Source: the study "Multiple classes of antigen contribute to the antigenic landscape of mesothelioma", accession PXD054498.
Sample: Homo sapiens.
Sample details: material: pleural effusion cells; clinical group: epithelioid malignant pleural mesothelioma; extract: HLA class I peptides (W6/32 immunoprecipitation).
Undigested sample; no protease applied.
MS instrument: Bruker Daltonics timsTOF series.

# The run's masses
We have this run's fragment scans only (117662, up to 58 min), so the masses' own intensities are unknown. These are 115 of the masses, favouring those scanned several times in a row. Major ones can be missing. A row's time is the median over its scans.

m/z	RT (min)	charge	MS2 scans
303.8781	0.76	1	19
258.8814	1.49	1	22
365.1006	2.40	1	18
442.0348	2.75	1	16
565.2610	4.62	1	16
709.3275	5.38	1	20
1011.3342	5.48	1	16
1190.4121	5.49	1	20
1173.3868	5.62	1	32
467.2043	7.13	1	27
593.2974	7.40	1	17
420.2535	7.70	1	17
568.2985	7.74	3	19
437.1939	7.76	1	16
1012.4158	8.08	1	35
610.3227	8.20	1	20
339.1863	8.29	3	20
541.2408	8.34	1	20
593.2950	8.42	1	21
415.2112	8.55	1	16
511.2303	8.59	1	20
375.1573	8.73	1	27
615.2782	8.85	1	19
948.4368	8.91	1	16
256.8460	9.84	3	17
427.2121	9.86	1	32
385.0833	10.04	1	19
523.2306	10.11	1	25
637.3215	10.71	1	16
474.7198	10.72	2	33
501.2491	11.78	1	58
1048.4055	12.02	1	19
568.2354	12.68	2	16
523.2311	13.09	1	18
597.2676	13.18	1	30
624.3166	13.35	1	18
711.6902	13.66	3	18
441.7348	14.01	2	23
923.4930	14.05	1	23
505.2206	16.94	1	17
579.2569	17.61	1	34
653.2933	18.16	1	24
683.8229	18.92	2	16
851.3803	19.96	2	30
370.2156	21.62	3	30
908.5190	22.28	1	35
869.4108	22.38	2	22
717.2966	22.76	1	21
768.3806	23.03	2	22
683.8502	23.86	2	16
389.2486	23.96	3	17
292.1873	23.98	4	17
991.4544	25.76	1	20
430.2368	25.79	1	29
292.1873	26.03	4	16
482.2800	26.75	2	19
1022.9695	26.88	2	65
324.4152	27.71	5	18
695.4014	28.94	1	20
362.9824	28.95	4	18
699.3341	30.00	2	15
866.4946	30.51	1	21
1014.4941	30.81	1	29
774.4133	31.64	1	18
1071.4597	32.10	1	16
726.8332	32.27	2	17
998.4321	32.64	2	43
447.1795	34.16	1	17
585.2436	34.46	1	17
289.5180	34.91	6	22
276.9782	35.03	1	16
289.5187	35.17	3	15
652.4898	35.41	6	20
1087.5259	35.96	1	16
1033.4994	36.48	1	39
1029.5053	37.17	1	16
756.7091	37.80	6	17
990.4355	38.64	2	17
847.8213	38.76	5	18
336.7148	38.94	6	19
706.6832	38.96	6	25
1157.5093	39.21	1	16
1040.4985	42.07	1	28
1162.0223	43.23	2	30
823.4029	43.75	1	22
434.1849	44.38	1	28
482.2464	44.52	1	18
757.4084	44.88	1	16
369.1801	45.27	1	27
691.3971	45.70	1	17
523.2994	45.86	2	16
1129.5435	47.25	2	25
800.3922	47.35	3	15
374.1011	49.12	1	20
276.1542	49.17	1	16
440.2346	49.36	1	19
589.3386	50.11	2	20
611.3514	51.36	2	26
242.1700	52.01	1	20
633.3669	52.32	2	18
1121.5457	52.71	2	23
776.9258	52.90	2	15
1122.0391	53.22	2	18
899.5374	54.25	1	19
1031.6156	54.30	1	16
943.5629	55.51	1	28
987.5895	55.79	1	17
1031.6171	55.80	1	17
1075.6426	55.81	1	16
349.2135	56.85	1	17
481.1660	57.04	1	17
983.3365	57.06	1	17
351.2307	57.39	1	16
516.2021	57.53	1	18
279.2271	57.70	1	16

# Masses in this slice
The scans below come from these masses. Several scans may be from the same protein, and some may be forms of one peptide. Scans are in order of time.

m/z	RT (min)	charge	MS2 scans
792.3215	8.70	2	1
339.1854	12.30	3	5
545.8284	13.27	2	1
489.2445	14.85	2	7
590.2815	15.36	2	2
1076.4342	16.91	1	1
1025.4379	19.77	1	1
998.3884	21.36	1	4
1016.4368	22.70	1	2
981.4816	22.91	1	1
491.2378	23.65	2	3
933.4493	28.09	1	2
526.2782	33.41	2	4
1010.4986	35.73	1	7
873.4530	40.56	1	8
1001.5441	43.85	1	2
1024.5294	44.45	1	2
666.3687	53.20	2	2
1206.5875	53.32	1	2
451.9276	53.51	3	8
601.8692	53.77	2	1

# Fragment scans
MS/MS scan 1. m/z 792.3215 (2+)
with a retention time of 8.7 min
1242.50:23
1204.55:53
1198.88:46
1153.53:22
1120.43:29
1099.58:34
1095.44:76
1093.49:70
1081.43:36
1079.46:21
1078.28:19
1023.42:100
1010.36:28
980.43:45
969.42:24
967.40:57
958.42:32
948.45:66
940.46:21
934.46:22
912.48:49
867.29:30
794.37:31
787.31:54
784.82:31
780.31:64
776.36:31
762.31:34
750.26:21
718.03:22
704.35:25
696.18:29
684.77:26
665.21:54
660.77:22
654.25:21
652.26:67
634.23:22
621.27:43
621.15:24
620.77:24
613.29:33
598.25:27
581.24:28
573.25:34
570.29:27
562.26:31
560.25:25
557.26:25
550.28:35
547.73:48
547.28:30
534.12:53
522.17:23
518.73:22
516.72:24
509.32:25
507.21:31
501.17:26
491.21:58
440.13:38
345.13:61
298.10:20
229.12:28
Annotation: 980.43 y7+; 229.12 b2+; 507.21 b4+; 967.40 b8+; 1095.44 b9+; 1242.50 b10+
Candidates, best first:
- VEYDPDTM(ox)QFHW (probable)

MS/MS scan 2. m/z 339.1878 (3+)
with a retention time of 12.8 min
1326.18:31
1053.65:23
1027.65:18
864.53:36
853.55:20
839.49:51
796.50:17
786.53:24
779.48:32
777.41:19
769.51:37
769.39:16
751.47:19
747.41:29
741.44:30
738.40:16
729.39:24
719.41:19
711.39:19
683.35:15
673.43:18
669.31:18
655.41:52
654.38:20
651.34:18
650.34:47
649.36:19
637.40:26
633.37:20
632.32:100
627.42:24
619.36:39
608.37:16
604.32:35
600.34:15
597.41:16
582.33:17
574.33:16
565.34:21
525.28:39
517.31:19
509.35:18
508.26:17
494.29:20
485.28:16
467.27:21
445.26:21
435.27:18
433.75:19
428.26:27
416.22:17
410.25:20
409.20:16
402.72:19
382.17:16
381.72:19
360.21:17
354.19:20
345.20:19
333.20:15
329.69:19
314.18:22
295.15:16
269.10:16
Annotation: -
Candidates, best first: not identified

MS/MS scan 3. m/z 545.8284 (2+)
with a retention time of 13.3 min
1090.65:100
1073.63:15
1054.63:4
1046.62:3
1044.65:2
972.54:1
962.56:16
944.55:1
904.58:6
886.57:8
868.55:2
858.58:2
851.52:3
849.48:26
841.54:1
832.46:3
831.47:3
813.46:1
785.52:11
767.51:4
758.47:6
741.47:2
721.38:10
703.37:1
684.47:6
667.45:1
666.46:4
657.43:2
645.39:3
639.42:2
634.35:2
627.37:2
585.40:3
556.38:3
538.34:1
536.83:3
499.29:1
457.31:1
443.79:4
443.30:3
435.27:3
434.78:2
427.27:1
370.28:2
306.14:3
Annotation: 306.14 y2+; 634.35 y5+; 721.38 y6+; 849.48 y7+; 962.56 y8+; 370.28 b3+; 457.31 b4+; 585.40 b5+; 684.47 b6+; 785.52 b7+; 886.57 b8+; 443.79 b8++; 703.37 y6-H2O+; 831.47 y7-H2O+; 944.55 y8-H2O+; 666.46 b6-H2O+; 667.45 b6-NH3+; 767.51 b7-H2O+; 868.55 b8-H2O+; 434.78 b8-H2O++; 435.27 b8-NH3++; 858.58 a8+; 536.83 parent-H2O++; 1090.65 parent+; 443.30 internal KSKV
Candidates, best first:
- KLKSKVTTW (confident)

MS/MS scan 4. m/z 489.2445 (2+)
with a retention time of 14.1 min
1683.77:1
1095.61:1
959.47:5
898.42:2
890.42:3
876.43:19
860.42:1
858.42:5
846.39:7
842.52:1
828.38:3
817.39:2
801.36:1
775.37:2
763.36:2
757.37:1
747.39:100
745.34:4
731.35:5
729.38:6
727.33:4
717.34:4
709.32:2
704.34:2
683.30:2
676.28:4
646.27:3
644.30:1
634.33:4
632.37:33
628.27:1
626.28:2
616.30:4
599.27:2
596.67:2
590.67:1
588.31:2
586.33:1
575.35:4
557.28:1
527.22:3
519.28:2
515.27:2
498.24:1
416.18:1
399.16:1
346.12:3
Annotation: 575.35 y5+; 632.37 y6+; 747.39 y7+; 876.43 y8+; 346.12 b3+; 646.27 b6+; 745.34 b7+; 846.39 b8+; 729.38 y7-H2O+; 858.42 y8-H2O+; 628.27 b6-H2O+; 727.33 b7-H2O+; 828.38 b8-H2O+; 717.34 a7+; 416.18 internal DGSR
Candidates, best first:
- TEDGSRVTL (confident)

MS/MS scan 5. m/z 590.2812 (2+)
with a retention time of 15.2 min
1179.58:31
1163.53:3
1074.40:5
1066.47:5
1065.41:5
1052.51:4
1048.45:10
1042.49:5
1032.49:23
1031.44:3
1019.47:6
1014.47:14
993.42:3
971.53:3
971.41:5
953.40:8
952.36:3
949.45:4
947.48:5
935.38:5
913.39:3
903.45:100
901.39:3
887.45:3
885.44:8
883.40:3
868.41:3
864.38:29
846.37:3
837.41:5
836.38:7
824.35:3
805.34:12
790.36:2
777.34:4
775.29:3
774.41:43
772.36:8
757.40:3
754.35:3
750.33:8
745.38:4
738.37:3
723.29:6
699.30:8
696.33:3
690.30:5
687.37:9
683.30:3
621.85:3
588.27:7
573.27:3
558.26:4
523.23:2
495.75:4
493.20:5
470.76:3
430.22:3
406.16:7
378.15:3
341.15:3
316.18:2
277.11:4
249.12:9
Annotation: 316.18 y3+; 687.37 y6+; 774.41 y7+; 903.45 y8+; 1032.49 y9+; 277.11 b2+; 406.16 b3+; 864.38 b7+; 885.44 y8-H2O+; 1014.47 y9-H2O+; 846.37 b7-H2O+; 1031.44 b9-NH3+; 836.38 a7+
Candidates, best first:
- FEESTRNPSL (confident)

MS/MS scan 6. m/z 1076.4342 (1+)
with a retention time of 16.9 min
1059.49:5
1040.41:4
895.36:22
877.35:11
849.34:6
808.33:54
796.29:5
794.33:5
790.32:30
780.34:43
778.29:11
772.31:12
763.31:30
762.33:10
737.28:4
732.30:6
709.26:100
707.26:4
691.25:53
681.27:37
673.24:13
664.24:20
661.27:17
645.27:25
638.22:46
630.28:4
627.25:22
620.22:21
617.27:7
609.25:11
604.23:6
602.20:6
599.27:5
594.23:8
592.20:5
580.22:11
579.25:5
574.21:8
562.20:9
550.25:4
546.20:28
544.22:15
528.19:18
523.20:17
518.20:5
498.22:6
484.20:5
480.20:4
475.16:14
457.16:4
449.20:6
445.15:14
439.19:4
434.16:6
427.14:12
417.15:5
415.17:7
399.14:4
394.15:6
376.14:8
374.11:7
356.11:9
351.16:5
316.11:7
Annotation: 394.15 b3+; 523.20 b4+; 638.22 b5+; 709.26 b6+; 808.33 b7+; 895.36 b8+; 794.33 y7-H2O+; 620.22 b5-H2O+; 691.25 b6-H2O+; 790.32 b7-H2O+; 877.35 b8-H2O+; 681.27 a6+; 780.34 a7+; 316.11 internal EDA; 356.11 internal EED-H2O; 374.11 internal EED; 415.17 internal EDAV; 445.15 internal EEDA; 475.16 internal TEED
Candidates, best first:
- YTEEDAVSY (confident)

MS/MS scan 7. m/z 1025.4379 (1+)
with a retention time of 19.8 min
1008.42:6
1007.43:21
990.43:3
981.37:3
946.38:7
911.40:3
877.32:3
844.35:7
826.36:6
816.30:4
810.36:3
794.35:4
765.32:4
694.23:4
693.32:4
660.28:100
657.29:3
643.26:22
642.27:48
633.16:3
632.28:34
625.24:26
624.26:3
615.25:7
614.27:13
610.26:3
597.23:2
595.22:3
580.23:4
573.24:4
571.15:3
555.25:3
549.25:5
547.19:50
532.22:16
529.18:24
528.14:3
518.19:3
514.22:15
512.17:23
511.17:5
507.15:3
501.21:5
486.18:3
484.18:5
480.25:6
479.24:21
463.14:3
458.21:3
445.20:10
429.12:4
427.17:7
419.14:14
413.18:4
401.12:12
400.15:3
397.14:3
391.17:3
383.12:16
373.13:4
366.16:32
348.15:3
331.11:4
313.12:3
Annotation: 366.16 y3+; 479.24 y4+; 810.36 y7+; 331.11 b3+; 547.19 b5+; 660.28 b6+; 844.35 b8+; 348.15 y3-H2O+; 400.15 b4-H2O+; 401.12 b4-NH3+; 529.18 b5-H2O+; 642.27 b6-H2O+; 643.26 b6-NH3+; 826.36 b8-H2O+; 632.28 a6+; 1007.43 parent-H2O+; 1008.42 parent-NH3+; 480.25 y4+ 13C
Candidates, best first:
- QSDSELPSY (confident)

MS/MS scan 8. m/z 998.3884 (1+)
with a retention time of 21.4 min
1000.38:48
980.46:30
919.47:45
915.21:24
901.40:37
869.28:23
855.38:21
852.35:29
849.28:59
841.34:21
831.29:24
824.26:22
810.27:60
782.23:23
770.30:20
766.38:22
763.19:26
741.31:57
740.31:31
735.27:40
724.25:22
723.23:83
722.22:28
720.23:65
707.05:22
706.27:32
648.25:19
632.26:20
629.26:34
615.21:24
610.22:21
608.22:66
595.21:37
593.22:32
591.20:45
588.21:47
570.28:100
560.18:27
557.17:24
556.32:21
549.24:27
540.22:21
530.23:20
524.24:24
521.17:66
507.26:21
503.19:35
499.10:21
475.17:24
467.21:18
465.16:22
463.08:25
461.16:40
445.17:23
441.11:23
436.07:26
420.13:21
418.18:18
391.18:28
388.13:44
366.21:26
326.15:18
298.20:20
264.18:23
Annotation: 391.18 y4+; 593.22 y6+; 740.31 y7+; 521.17 b4+; 608.22 b5+; 723.23 b6+; 810.27 b7+; 503.19 b4-H2O+; 849.28 b8-H2O+; 465.16 internal FDSD
Candidates, best first:
- EEFDSDSGL (confident)

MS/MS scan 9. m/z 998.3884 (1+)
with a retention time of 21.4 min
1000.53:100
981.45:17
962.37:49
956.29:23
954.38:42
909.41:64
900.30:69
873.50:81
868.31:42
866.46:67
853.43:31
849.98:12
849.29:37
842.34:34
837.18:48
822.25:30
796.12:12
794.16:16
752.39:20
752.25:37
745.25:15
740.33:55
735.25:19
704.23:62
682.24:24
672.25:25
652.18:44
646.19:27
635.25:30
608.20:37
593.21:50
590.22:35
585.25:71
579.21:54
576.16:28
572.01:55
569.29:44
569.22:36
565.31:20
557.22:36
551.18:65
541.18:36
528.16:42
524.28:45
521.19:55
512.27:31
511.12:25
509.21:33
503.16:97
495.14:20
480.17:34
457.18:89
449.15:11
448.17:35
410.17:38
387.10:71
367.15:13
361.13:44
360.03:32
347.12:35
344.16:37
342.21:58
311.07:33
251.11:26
Annotation: 740.33 y7+; 521.19 b4+; 608.20 b5+; 503.16 b4-H2O+; 590.22 b5-H2O+; 849.29 b8-H2O+
Candidates, best first:
- EEFDSDSGL (probable)

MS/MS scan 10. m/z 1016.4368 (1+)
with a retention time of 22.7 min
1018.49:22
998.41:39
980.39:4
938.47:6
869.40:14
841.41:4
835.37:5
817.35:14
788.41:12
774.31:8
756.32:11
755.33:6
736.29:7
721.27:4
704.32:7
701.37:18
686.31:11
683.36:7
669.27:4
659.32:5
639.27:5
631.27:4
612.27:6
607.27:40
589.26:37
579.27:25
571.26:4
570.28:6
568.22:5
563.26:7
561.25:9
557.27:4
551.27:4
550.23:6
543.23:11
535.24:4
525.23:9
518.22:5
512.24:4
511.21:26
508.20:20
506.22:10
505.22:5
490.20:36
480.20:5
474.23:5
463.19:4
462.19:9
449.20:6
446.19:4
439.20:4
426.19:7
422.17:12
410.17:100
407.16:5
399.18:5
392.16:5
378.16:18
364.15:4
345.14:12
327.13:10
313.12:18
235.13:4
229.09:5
Annotation: 313.12 y2+; 410.17 y3+; 511.21 y4+; 639.27 y6+; 378.16 b3+; 449.20 b4+; 506.22 b5+; 607.27 b6+; 704.32 b7+; 835.37 b8+; 392.16 y3-H2O+; 550.23 y5-H2O+; 736.29 y7-H2O+; 589.26 b6-H2O+; 686.31 b7-H2O+; 817.35 b8-H2O+; 579.27 a6+; 998.41 parent-H2O+; 345.14 internal DAGT
Candidates, best first:
- YVDAGTPMY (confident)

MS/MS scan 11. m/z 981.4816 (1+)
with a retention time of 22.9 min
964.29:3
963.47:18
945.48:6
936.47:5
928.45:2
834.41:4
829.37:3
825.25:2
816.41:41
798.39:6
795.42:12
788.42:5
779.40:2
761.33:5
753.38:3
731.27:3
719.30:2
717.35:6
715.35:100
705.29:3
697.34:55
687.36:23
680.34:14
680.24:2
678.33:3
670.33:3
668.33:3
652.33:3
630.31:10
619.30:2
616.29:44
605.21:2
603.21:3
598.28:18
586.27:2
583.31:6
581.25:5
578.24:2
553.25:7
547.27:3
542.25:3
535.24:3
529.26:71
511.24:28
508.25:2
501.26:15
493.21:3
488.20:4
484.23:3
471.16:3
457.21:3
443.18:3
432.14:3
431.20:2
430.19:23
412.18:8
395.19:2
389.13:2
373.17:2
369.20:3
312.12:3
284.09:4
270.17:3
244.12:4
Annotation: 795.42 y7+; 430.19 b4+; 529.26 b5+; 616.29 b6+; 715.35 b7+; 816.41 b8+; 412.18 b4-H2O+; 511.24 b5-H2O+; 598.28 b6-H2O+; 697.34 b7-H2O+; 798.39 b8-H2O+; 501.26 a5+; 687.36 a7+; 963.47 parent-H2O+; 244.12 internal DK; 373.17 internal EDK; 431.20 b4+ 13C
Candidates, best first:
- GEDKVSVTF (confident)

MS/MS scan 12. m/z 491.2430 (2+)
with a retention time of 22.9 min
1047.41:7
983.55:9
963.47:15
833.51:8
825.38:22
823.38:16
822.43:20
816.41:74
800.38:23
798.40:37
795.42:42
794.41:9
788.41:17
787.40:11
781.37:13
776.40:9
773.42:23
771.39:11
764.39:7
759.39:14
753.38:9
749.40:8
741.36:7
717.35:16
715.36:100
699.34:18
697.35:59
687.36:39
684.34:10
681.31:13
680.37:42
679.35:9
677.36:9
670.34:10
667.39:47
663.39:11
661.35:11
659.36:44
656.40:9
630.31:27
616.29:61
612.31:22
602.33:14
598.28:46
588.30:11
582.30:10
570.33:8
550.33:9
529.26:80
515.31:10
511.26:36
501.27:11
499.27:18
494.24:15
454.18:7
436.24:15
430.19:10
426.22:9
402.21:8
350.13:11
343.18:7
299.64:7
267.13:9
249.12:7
The same neutral mass as scan 11, at another charge and at about the same time. Shared peaks include scan 11's b4+, b5+, b6+, b7+, b8+ and y7+.
Annotation: 795.42 y7+; 430.19 b4+; 529.26 b5+; 616.29 b6+; 715.36 b7+; 816.41 b8+; 598.28 b6-H2O+; 697.35 b7-H2O+; 798.40 b8-H2O+; 588.30 a6+; 687.36 a7+; 788.41 a8+
Candidates, best first:
- GEDKVSVTF (confident)

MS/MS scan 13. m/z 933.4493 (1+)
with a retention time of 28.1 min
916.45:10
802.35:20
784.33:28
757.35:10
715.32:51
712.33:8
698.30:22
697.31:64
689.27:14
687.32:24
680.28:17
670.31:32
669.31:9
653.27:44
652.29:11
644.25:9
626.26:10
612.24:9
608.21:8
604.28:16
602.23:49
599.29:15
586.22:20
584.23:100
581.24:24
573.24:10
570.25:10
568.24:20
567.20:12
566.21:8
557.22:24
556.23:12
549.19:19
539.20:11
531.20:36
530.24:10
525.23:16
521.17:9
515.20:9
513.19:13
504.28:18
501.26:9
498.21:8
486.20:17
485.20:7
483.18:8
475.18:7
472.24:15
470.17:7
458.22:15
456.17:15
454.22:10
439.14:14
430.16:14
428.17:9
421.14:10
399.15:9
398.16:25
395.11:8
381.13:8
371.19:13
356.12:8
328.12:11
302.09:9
Annotation: 504.28 y5+; 302.09 b3+; 430.16 b4+; 531.20 b5+; 602.23 b6+; 715.32 b7+; 802.35 b8+; 513.19 b5-H2O+; 584.23 b6-H2O+; 697.31 b7-H2O+; 698.30 b7-NH3+; 784.33 b8-H2O+; 687.32 a7+
Candidates, best first:
- GEDQTALSL (confident)

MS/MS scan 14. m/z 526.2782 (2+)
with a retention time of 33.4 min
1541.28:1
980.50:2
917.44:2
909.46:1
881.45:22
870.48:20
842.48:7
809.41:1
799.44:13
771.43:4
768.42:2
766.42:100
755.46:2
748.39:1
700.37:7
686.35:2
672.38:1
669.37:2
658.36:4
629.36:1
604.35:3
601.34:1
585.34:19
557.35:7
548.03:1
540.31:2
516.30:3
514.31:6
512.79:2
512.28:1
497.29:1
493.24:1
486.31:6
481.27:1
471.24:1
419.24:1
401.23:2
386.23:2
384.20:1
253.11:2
Annotation: 669.37 y5+; 766.42 y6+; 881.45 y7+; 799.44 b7+; 870.48 b8+; 842.48 a8+; 401.23 internal PRF; 514.31 internal PRFL; 585.34 internal PRFLA
Candidates, best first:
- AVDPRFLAY (confident)

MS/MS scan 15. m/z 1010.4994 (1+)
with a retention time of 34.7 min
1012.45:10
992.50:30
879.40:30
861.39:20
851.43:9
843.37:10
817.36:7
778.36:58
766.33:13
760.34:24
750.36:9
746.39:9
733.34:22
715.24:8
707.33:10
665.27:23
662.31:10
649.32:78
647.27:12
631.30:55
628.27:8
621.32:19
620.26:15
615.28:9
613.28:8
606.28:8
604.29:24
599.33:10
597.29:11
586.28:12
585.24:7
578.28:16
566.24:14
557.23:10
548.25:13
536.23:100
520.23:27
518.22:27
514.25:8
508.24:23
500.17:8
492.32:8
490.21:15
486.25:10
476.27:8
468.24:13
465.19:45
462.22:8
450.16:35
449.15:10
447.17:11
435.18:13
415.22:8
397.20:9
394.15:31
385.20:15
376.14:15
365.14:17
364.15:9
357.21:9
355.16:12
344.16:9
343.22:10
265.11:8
Annotation: 746.39 y7+; 265.11 b2+; 394.15 b3+; 465.19 b4+; 536.23 b5+; 649.32 b6+; 778.36 b7+; 879.40 b8+; 599.33 y6-H2O+; 518.22 b5-H2O+; 631.30 b6-H2O+; 760.34 b7-H2O+; 861.39 b8-H2O+; 508.24 a5+; 621.32 a6+; 750.36 a7+; 364.15 internal YEA; 385.20 internal EAAL; 415.22 internal ALET; 435.18 internal YEAA
Candidates, best first:
- TYEAALETI (confident)

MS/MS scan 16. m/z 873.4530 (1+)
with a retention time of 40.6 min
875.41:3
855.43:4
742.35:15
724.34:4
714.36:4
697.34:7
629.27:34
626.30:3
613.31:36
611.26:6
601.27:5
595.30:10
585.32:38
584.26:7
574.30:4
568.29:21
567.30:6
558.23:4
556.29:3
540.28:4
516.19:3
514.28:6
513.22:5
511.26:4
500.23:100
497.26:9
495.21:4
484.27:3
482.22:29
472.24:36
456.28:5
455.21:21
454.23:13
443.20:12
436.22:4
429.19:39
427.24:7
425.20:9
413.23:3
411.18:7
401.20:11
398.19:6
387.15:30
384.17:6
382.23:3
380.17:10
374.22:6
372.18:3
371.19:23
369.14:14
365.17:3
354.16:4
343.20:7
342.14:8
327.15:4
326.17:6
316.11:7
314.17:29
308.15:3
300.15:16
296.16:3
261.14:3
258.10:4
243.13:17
Annotation: 261.14 y2+; 374.22 y3+; 574.30 y5+; 300.15 b3+; 429.19 b4+; 500.23 b5+; 613.31 b6+; 742.35 b7+; 243.13 y2-H2O+; 427.24 y4-H2O+; 556.29 y5-H2O+; 411.18 b4-H2O+; 482.22 b5-H2O+; 595.30 b6-H2O+; 724.34 b7-H2O+; 401.20 a4+; 472.24 a5+; 585.32 a6+; 714.36 a7+; 855.43 parent-H2O+; 296.16 internal IEA-H2O; 314.17 internal IEA; 354.16 internal EIE-H2O; 372.18 internal EIE; 443.20 internal EIEA
Candidates, best first:
- GEIEAIEL (probable)

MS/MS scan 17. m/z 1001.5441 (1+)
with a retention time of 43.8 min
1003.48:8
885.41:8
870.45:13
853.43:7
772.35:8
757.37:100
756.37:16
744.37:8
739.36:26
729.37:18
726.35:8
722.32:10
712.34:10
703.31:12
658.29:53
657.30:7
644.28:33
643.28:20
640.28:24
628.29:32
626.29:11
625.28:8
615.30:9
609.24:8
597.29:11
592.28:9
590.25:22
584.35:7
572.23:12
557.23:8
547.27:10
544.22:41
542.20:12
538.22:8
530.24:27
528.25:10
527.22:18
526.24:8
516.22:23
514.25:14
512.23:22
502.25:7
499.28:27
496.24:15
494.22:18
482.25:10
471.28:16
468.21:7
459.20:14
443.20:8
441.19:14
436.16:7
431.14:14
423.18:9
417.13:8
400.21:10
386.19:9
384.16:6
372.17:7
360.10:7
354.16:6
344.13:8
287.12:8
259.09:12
Annotation: 259.09 b2+; 372.17 b3+; 459.20 b4+; 530.24 b5+; 658.29 b6+; 757.37 b7+; 870.45 b8+; 441.19 b4-H2O+; 512.23 b5-H2O+; 640.28 b6-H2O+; 739.36 b7-H2O+; 853.43 b8-NH3+; 502.25 a5+; 729.37 a7+; 400.21 internal ISAQ
Candidates, best first:
- EEISAQVLL (confident)

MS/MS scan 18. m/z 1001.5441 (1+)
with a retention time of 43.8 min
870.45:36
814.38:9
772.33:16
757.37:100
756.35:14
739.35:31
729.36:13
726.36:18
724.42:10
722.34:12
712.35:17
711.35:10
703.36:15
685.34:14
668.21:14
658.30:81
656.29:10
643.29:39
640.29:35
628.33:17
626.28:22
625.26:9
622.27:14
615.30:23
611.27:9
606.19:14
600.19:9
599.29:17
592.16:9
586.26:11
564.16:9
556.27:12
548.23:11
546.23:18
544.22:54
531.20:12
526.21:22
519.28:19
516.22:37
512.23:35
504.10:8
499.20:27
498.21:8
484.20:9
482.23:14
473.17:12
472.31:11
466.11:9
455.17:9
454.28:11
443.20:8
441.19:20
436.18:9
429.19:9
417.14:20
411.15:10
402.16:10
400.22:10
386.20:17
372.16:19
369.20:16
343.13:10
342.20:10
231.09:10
The same precursor as scan 17 and at about the same time. Recurring here: that scan's b3+, b6+, b7+ and b8+.
Annotation: 472.31 y4+; 372.16 b3+; 658.30 b6+; 757.37 b7+; 870.45 b8+; 441.19 b4-H2O+; 512.23 b5-H2O+; 640.29 b6-H2O+; 739.35 b7-H2O+; 231.09 a2+; 729.36 a7+; 386.20 internal SAQV
Candidates, best first:
- EEISAQVLL (probable)
- GLEETQVIL (unlikely)

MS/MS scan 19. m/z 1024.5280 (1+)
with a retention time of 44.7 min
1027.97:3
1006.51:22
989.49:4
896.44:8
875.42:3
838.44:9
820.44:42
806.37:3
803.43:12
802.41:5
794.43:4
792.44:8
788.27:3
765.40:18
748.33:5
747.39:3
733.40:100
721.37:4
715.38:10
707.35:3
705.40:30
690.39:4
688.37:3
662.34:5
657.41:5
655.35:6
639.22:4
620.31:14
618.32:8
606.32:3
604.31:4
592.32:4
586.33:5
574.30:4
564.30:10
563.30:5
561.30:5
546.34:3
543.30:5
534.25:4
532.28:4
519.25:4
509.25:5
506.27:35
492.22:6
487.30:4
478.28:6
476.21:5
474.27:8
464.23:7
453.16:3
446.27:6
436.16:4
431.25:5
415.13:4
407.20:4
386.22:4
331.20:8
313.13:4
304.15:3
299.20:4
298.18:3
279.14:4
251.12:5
Annotation: 519.25 y5+; 618.32 y6+; 765.40 y7+; 896.44 y8+; 407.20 b3+; 506.27 b4+; 563.30 b5+; 620.31 b6+; 733.40 b7+; 820.44 b8+; 747.39 y7-H2O+; 715.38 b7-H2O+; 802.41 b8-H2O+; 478.28 a4+; 592.32 a6+; 705.40 a7+; 792.44 a8+; 1006.51 parent-H2O+
Candidates, best first:
- KMFVGGLSW (confident)

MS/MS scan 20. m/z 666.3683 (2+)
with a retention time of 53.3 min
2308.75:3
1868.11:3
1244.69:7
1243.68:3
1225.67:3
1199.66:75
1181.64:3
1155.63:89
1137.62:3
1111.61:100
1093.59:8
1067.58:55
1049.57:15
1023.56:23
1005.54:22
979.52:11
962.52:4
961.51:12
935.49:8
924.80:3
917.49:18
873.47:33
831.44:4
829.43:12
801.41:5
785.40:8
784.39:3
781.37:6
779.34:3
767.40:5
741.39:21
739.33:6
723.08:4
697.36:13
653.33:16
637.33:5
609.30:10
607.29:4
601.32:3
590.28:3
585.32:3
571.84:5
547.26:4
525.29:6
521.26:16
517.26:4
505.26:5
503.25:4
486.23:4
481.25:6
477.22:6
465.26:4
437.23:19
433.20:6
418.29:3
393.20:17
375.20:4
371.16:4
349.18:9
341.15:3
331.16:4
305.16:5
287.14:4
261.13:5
Annotation: -
Candidates, best first: no peptide assigned

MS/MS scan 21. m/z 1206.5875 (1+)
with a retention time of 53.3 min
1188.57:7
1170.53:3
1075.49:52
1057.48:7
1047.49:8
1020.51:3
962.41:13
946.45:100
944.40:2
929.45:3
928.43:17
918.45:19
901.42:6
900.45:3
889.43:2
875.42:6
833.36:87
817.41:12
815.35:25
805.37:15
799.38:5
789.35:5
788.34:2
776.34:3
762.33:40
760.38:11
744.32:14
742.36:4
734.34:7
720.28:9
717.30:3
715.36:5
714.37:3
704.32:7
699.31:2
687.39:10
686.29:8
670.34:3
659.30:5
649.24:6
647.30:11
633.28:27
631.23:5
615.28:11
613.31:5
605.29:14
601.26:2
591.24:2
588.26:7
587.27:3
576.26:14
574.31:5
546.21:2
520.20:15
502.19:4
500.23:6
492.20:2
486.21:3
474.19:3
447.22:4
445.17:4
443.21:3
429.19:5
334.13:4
Compared with scan 16, the neutral mass is about 333.13 Da heavier. Shared peaks include that scan's y5+. Moved by the same mass: scan 16's b3+ to 633.28 (b6+ here), b4+ to 762.33 (b7+ here), b5+ to 833.36 (b8+ here), b6+ to 946.45 (b9+ here), b7+ to 1075.49 (b10+ here).
Annotation: 574.31 y5+; 687.39 y6+; 1020.51 y9+; 520.20 b5+; 633.28 b6+; 762.33 b7+; 833.36 b8+; 946.45 b9+; 1075.49 b10+; 502.19 b5-H2O+; 615.28 b6-H2O+; 744.32 b7-H2O+; 815.35 b8-H2O+; 928.43 b9-H2O+; 1057.48 b10-H2O+; 492.20 a5+; 605.29 a6+; 734.34 a7+; 805.37 a8+; 918.45 a9+; 1047.49 a10+; 1188.57 parent-H2O+; 429.19 internal GEIE; 443.21 internal EIEA; 447.22 internal FGEI; 929.45 b9-H2O+ 13C
Candidates, best first:
- GEFGEIEAIEL (confident)

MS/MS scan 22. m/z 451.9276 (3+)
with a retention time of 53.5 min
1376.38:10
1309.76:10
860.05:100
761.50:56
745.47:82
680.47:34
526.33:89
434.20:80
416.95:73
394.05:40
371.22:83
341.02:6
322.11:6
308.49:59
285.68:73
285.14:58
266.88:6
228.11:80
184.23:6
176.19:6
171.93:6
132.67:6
Annotation: -
Candidates, best first: no peptide assigned

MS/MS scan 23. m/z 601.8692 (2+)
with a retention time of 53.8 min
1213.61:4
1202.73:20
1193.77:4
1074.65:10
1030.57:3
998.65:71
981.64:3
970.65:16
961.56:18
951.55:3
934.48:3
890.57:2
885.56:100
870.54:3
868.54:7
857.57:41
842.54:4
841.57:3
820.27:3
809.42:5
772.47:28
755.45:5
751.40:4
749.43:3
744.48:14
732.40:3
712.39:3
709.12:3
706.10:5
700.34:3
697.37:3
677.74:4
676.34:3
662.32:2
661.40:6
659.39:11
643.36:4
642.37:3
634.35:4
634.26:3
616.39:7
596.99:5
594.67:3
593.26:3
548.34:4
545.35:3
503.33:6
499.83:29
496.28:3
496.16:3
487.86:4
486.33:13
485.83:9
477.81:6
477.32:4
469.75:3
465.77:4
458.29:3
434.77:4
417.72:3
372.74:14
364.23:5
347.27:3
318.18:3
Annotation: 318.18 y2+; 961.56 y7+; 1074.65 y8+; 545.35 b4+; 659.39 b5+; 772.47 b6+; 885.56 b7+; 998.65 b8+; 499.83 b8++; 642.37 b5-NH3+; 755.45 b6-NH3+; 868.54 b7-NH3+; 434.77 b7-NH3++; 981.64 b8-NH3+; 744.48 a6+; 857.57 a7+; 970.65 a8+; 1202.73 parent+
Candidates, best first:
- KLFRNILLW (confident)

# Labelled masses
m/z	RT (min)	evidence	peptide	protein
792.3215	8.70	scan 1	VEYDPDTM(ox)QFHW	CHD8
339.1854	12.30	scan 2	unlabelled	-
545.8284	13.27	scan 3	KLKSKVTTW	MICAL2
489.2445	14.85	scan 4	TEDGSRVTL	SETD3
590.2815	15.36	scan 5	FEESTRNPSL	MICAL2
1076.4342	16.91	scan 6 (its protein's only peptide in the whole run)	YTEEDAVSY	PRKAR1B (rests on one peptide)
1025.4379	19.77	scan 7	QSDSELPSY	GBF1
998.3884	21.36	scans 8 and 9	EEFDSDSGL	NFE2L1
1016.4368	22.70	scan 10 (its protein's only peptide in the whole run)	YVDAGTPMY	AGPAT5 (rests on one peptide)
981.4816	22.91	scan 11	GEDKVSVTF	CNTNAP3B (or a close relative)
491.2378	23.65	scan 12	GEDKVSVTF	CNTNAP3B (or a close relative)
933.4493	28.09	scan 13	GEDQTALSL	NFE2L1
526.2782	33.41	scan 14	AVDPRFLAY	CHD8
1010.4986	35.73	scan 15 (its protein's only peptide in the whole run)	TYEAALETI	PSMD11 (rests on one peptide)
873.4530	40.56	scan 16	GEIEAIEL	HNRNPAB
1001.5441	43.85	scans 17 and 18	EEISAQVLL	GBF1
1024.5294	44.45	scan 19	KMFVGGLSW	HNRNPAB
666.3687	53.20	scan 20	unlabelled	-
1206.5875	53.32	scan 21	GEFGEIEAIEL	HNRNPAB
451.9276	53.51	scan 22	likely an ethoxylated polymer, in a series 44.026 Da apart in neutral mass	-
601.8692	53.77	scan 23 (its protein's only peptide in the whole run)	KLFRNILLW	GCFC2 (rests on one peptide)

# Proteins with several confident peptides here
- Scans 1 and 14: 2 peptides of Chromodomain-helicase-DNA-binding protein 8 (CHD8, Q9HCK8). These scans cover residues 1815-1826 and 2348-2356 of its 2581 residues.
- Scans 3 and 5: 2 peptides of [F-actin]-monooxygenase MICAL2 (MICAL2, O94851). These scans cover residues 52-60 and 726-735 of its 1957 residues.
- Scans 7, 17 and 18: 2 peptides of Golgi-specific brefeldin A-resistance guanine nucleotide exchange factor 1 (GBF1, Q92538). These scans cover residues 1215-1223 and 1298-1306 of its 1860 residues.
- Scans 8, 9 and 13: 2 peptides of Endoplasmic reticulum membrane sensor NFE2L1 (NFE2L1, Q14494). These scans cover residues 245-253 and 471-479 of its 772 residues.
- Scans 16, 19 and 21: 3 peptides of Heterogeneous nuclear ribonucleoprotein A/B (HNRNPAB, Q99729). These scans cover residues 70-78 and 175-185 of its 332 residues.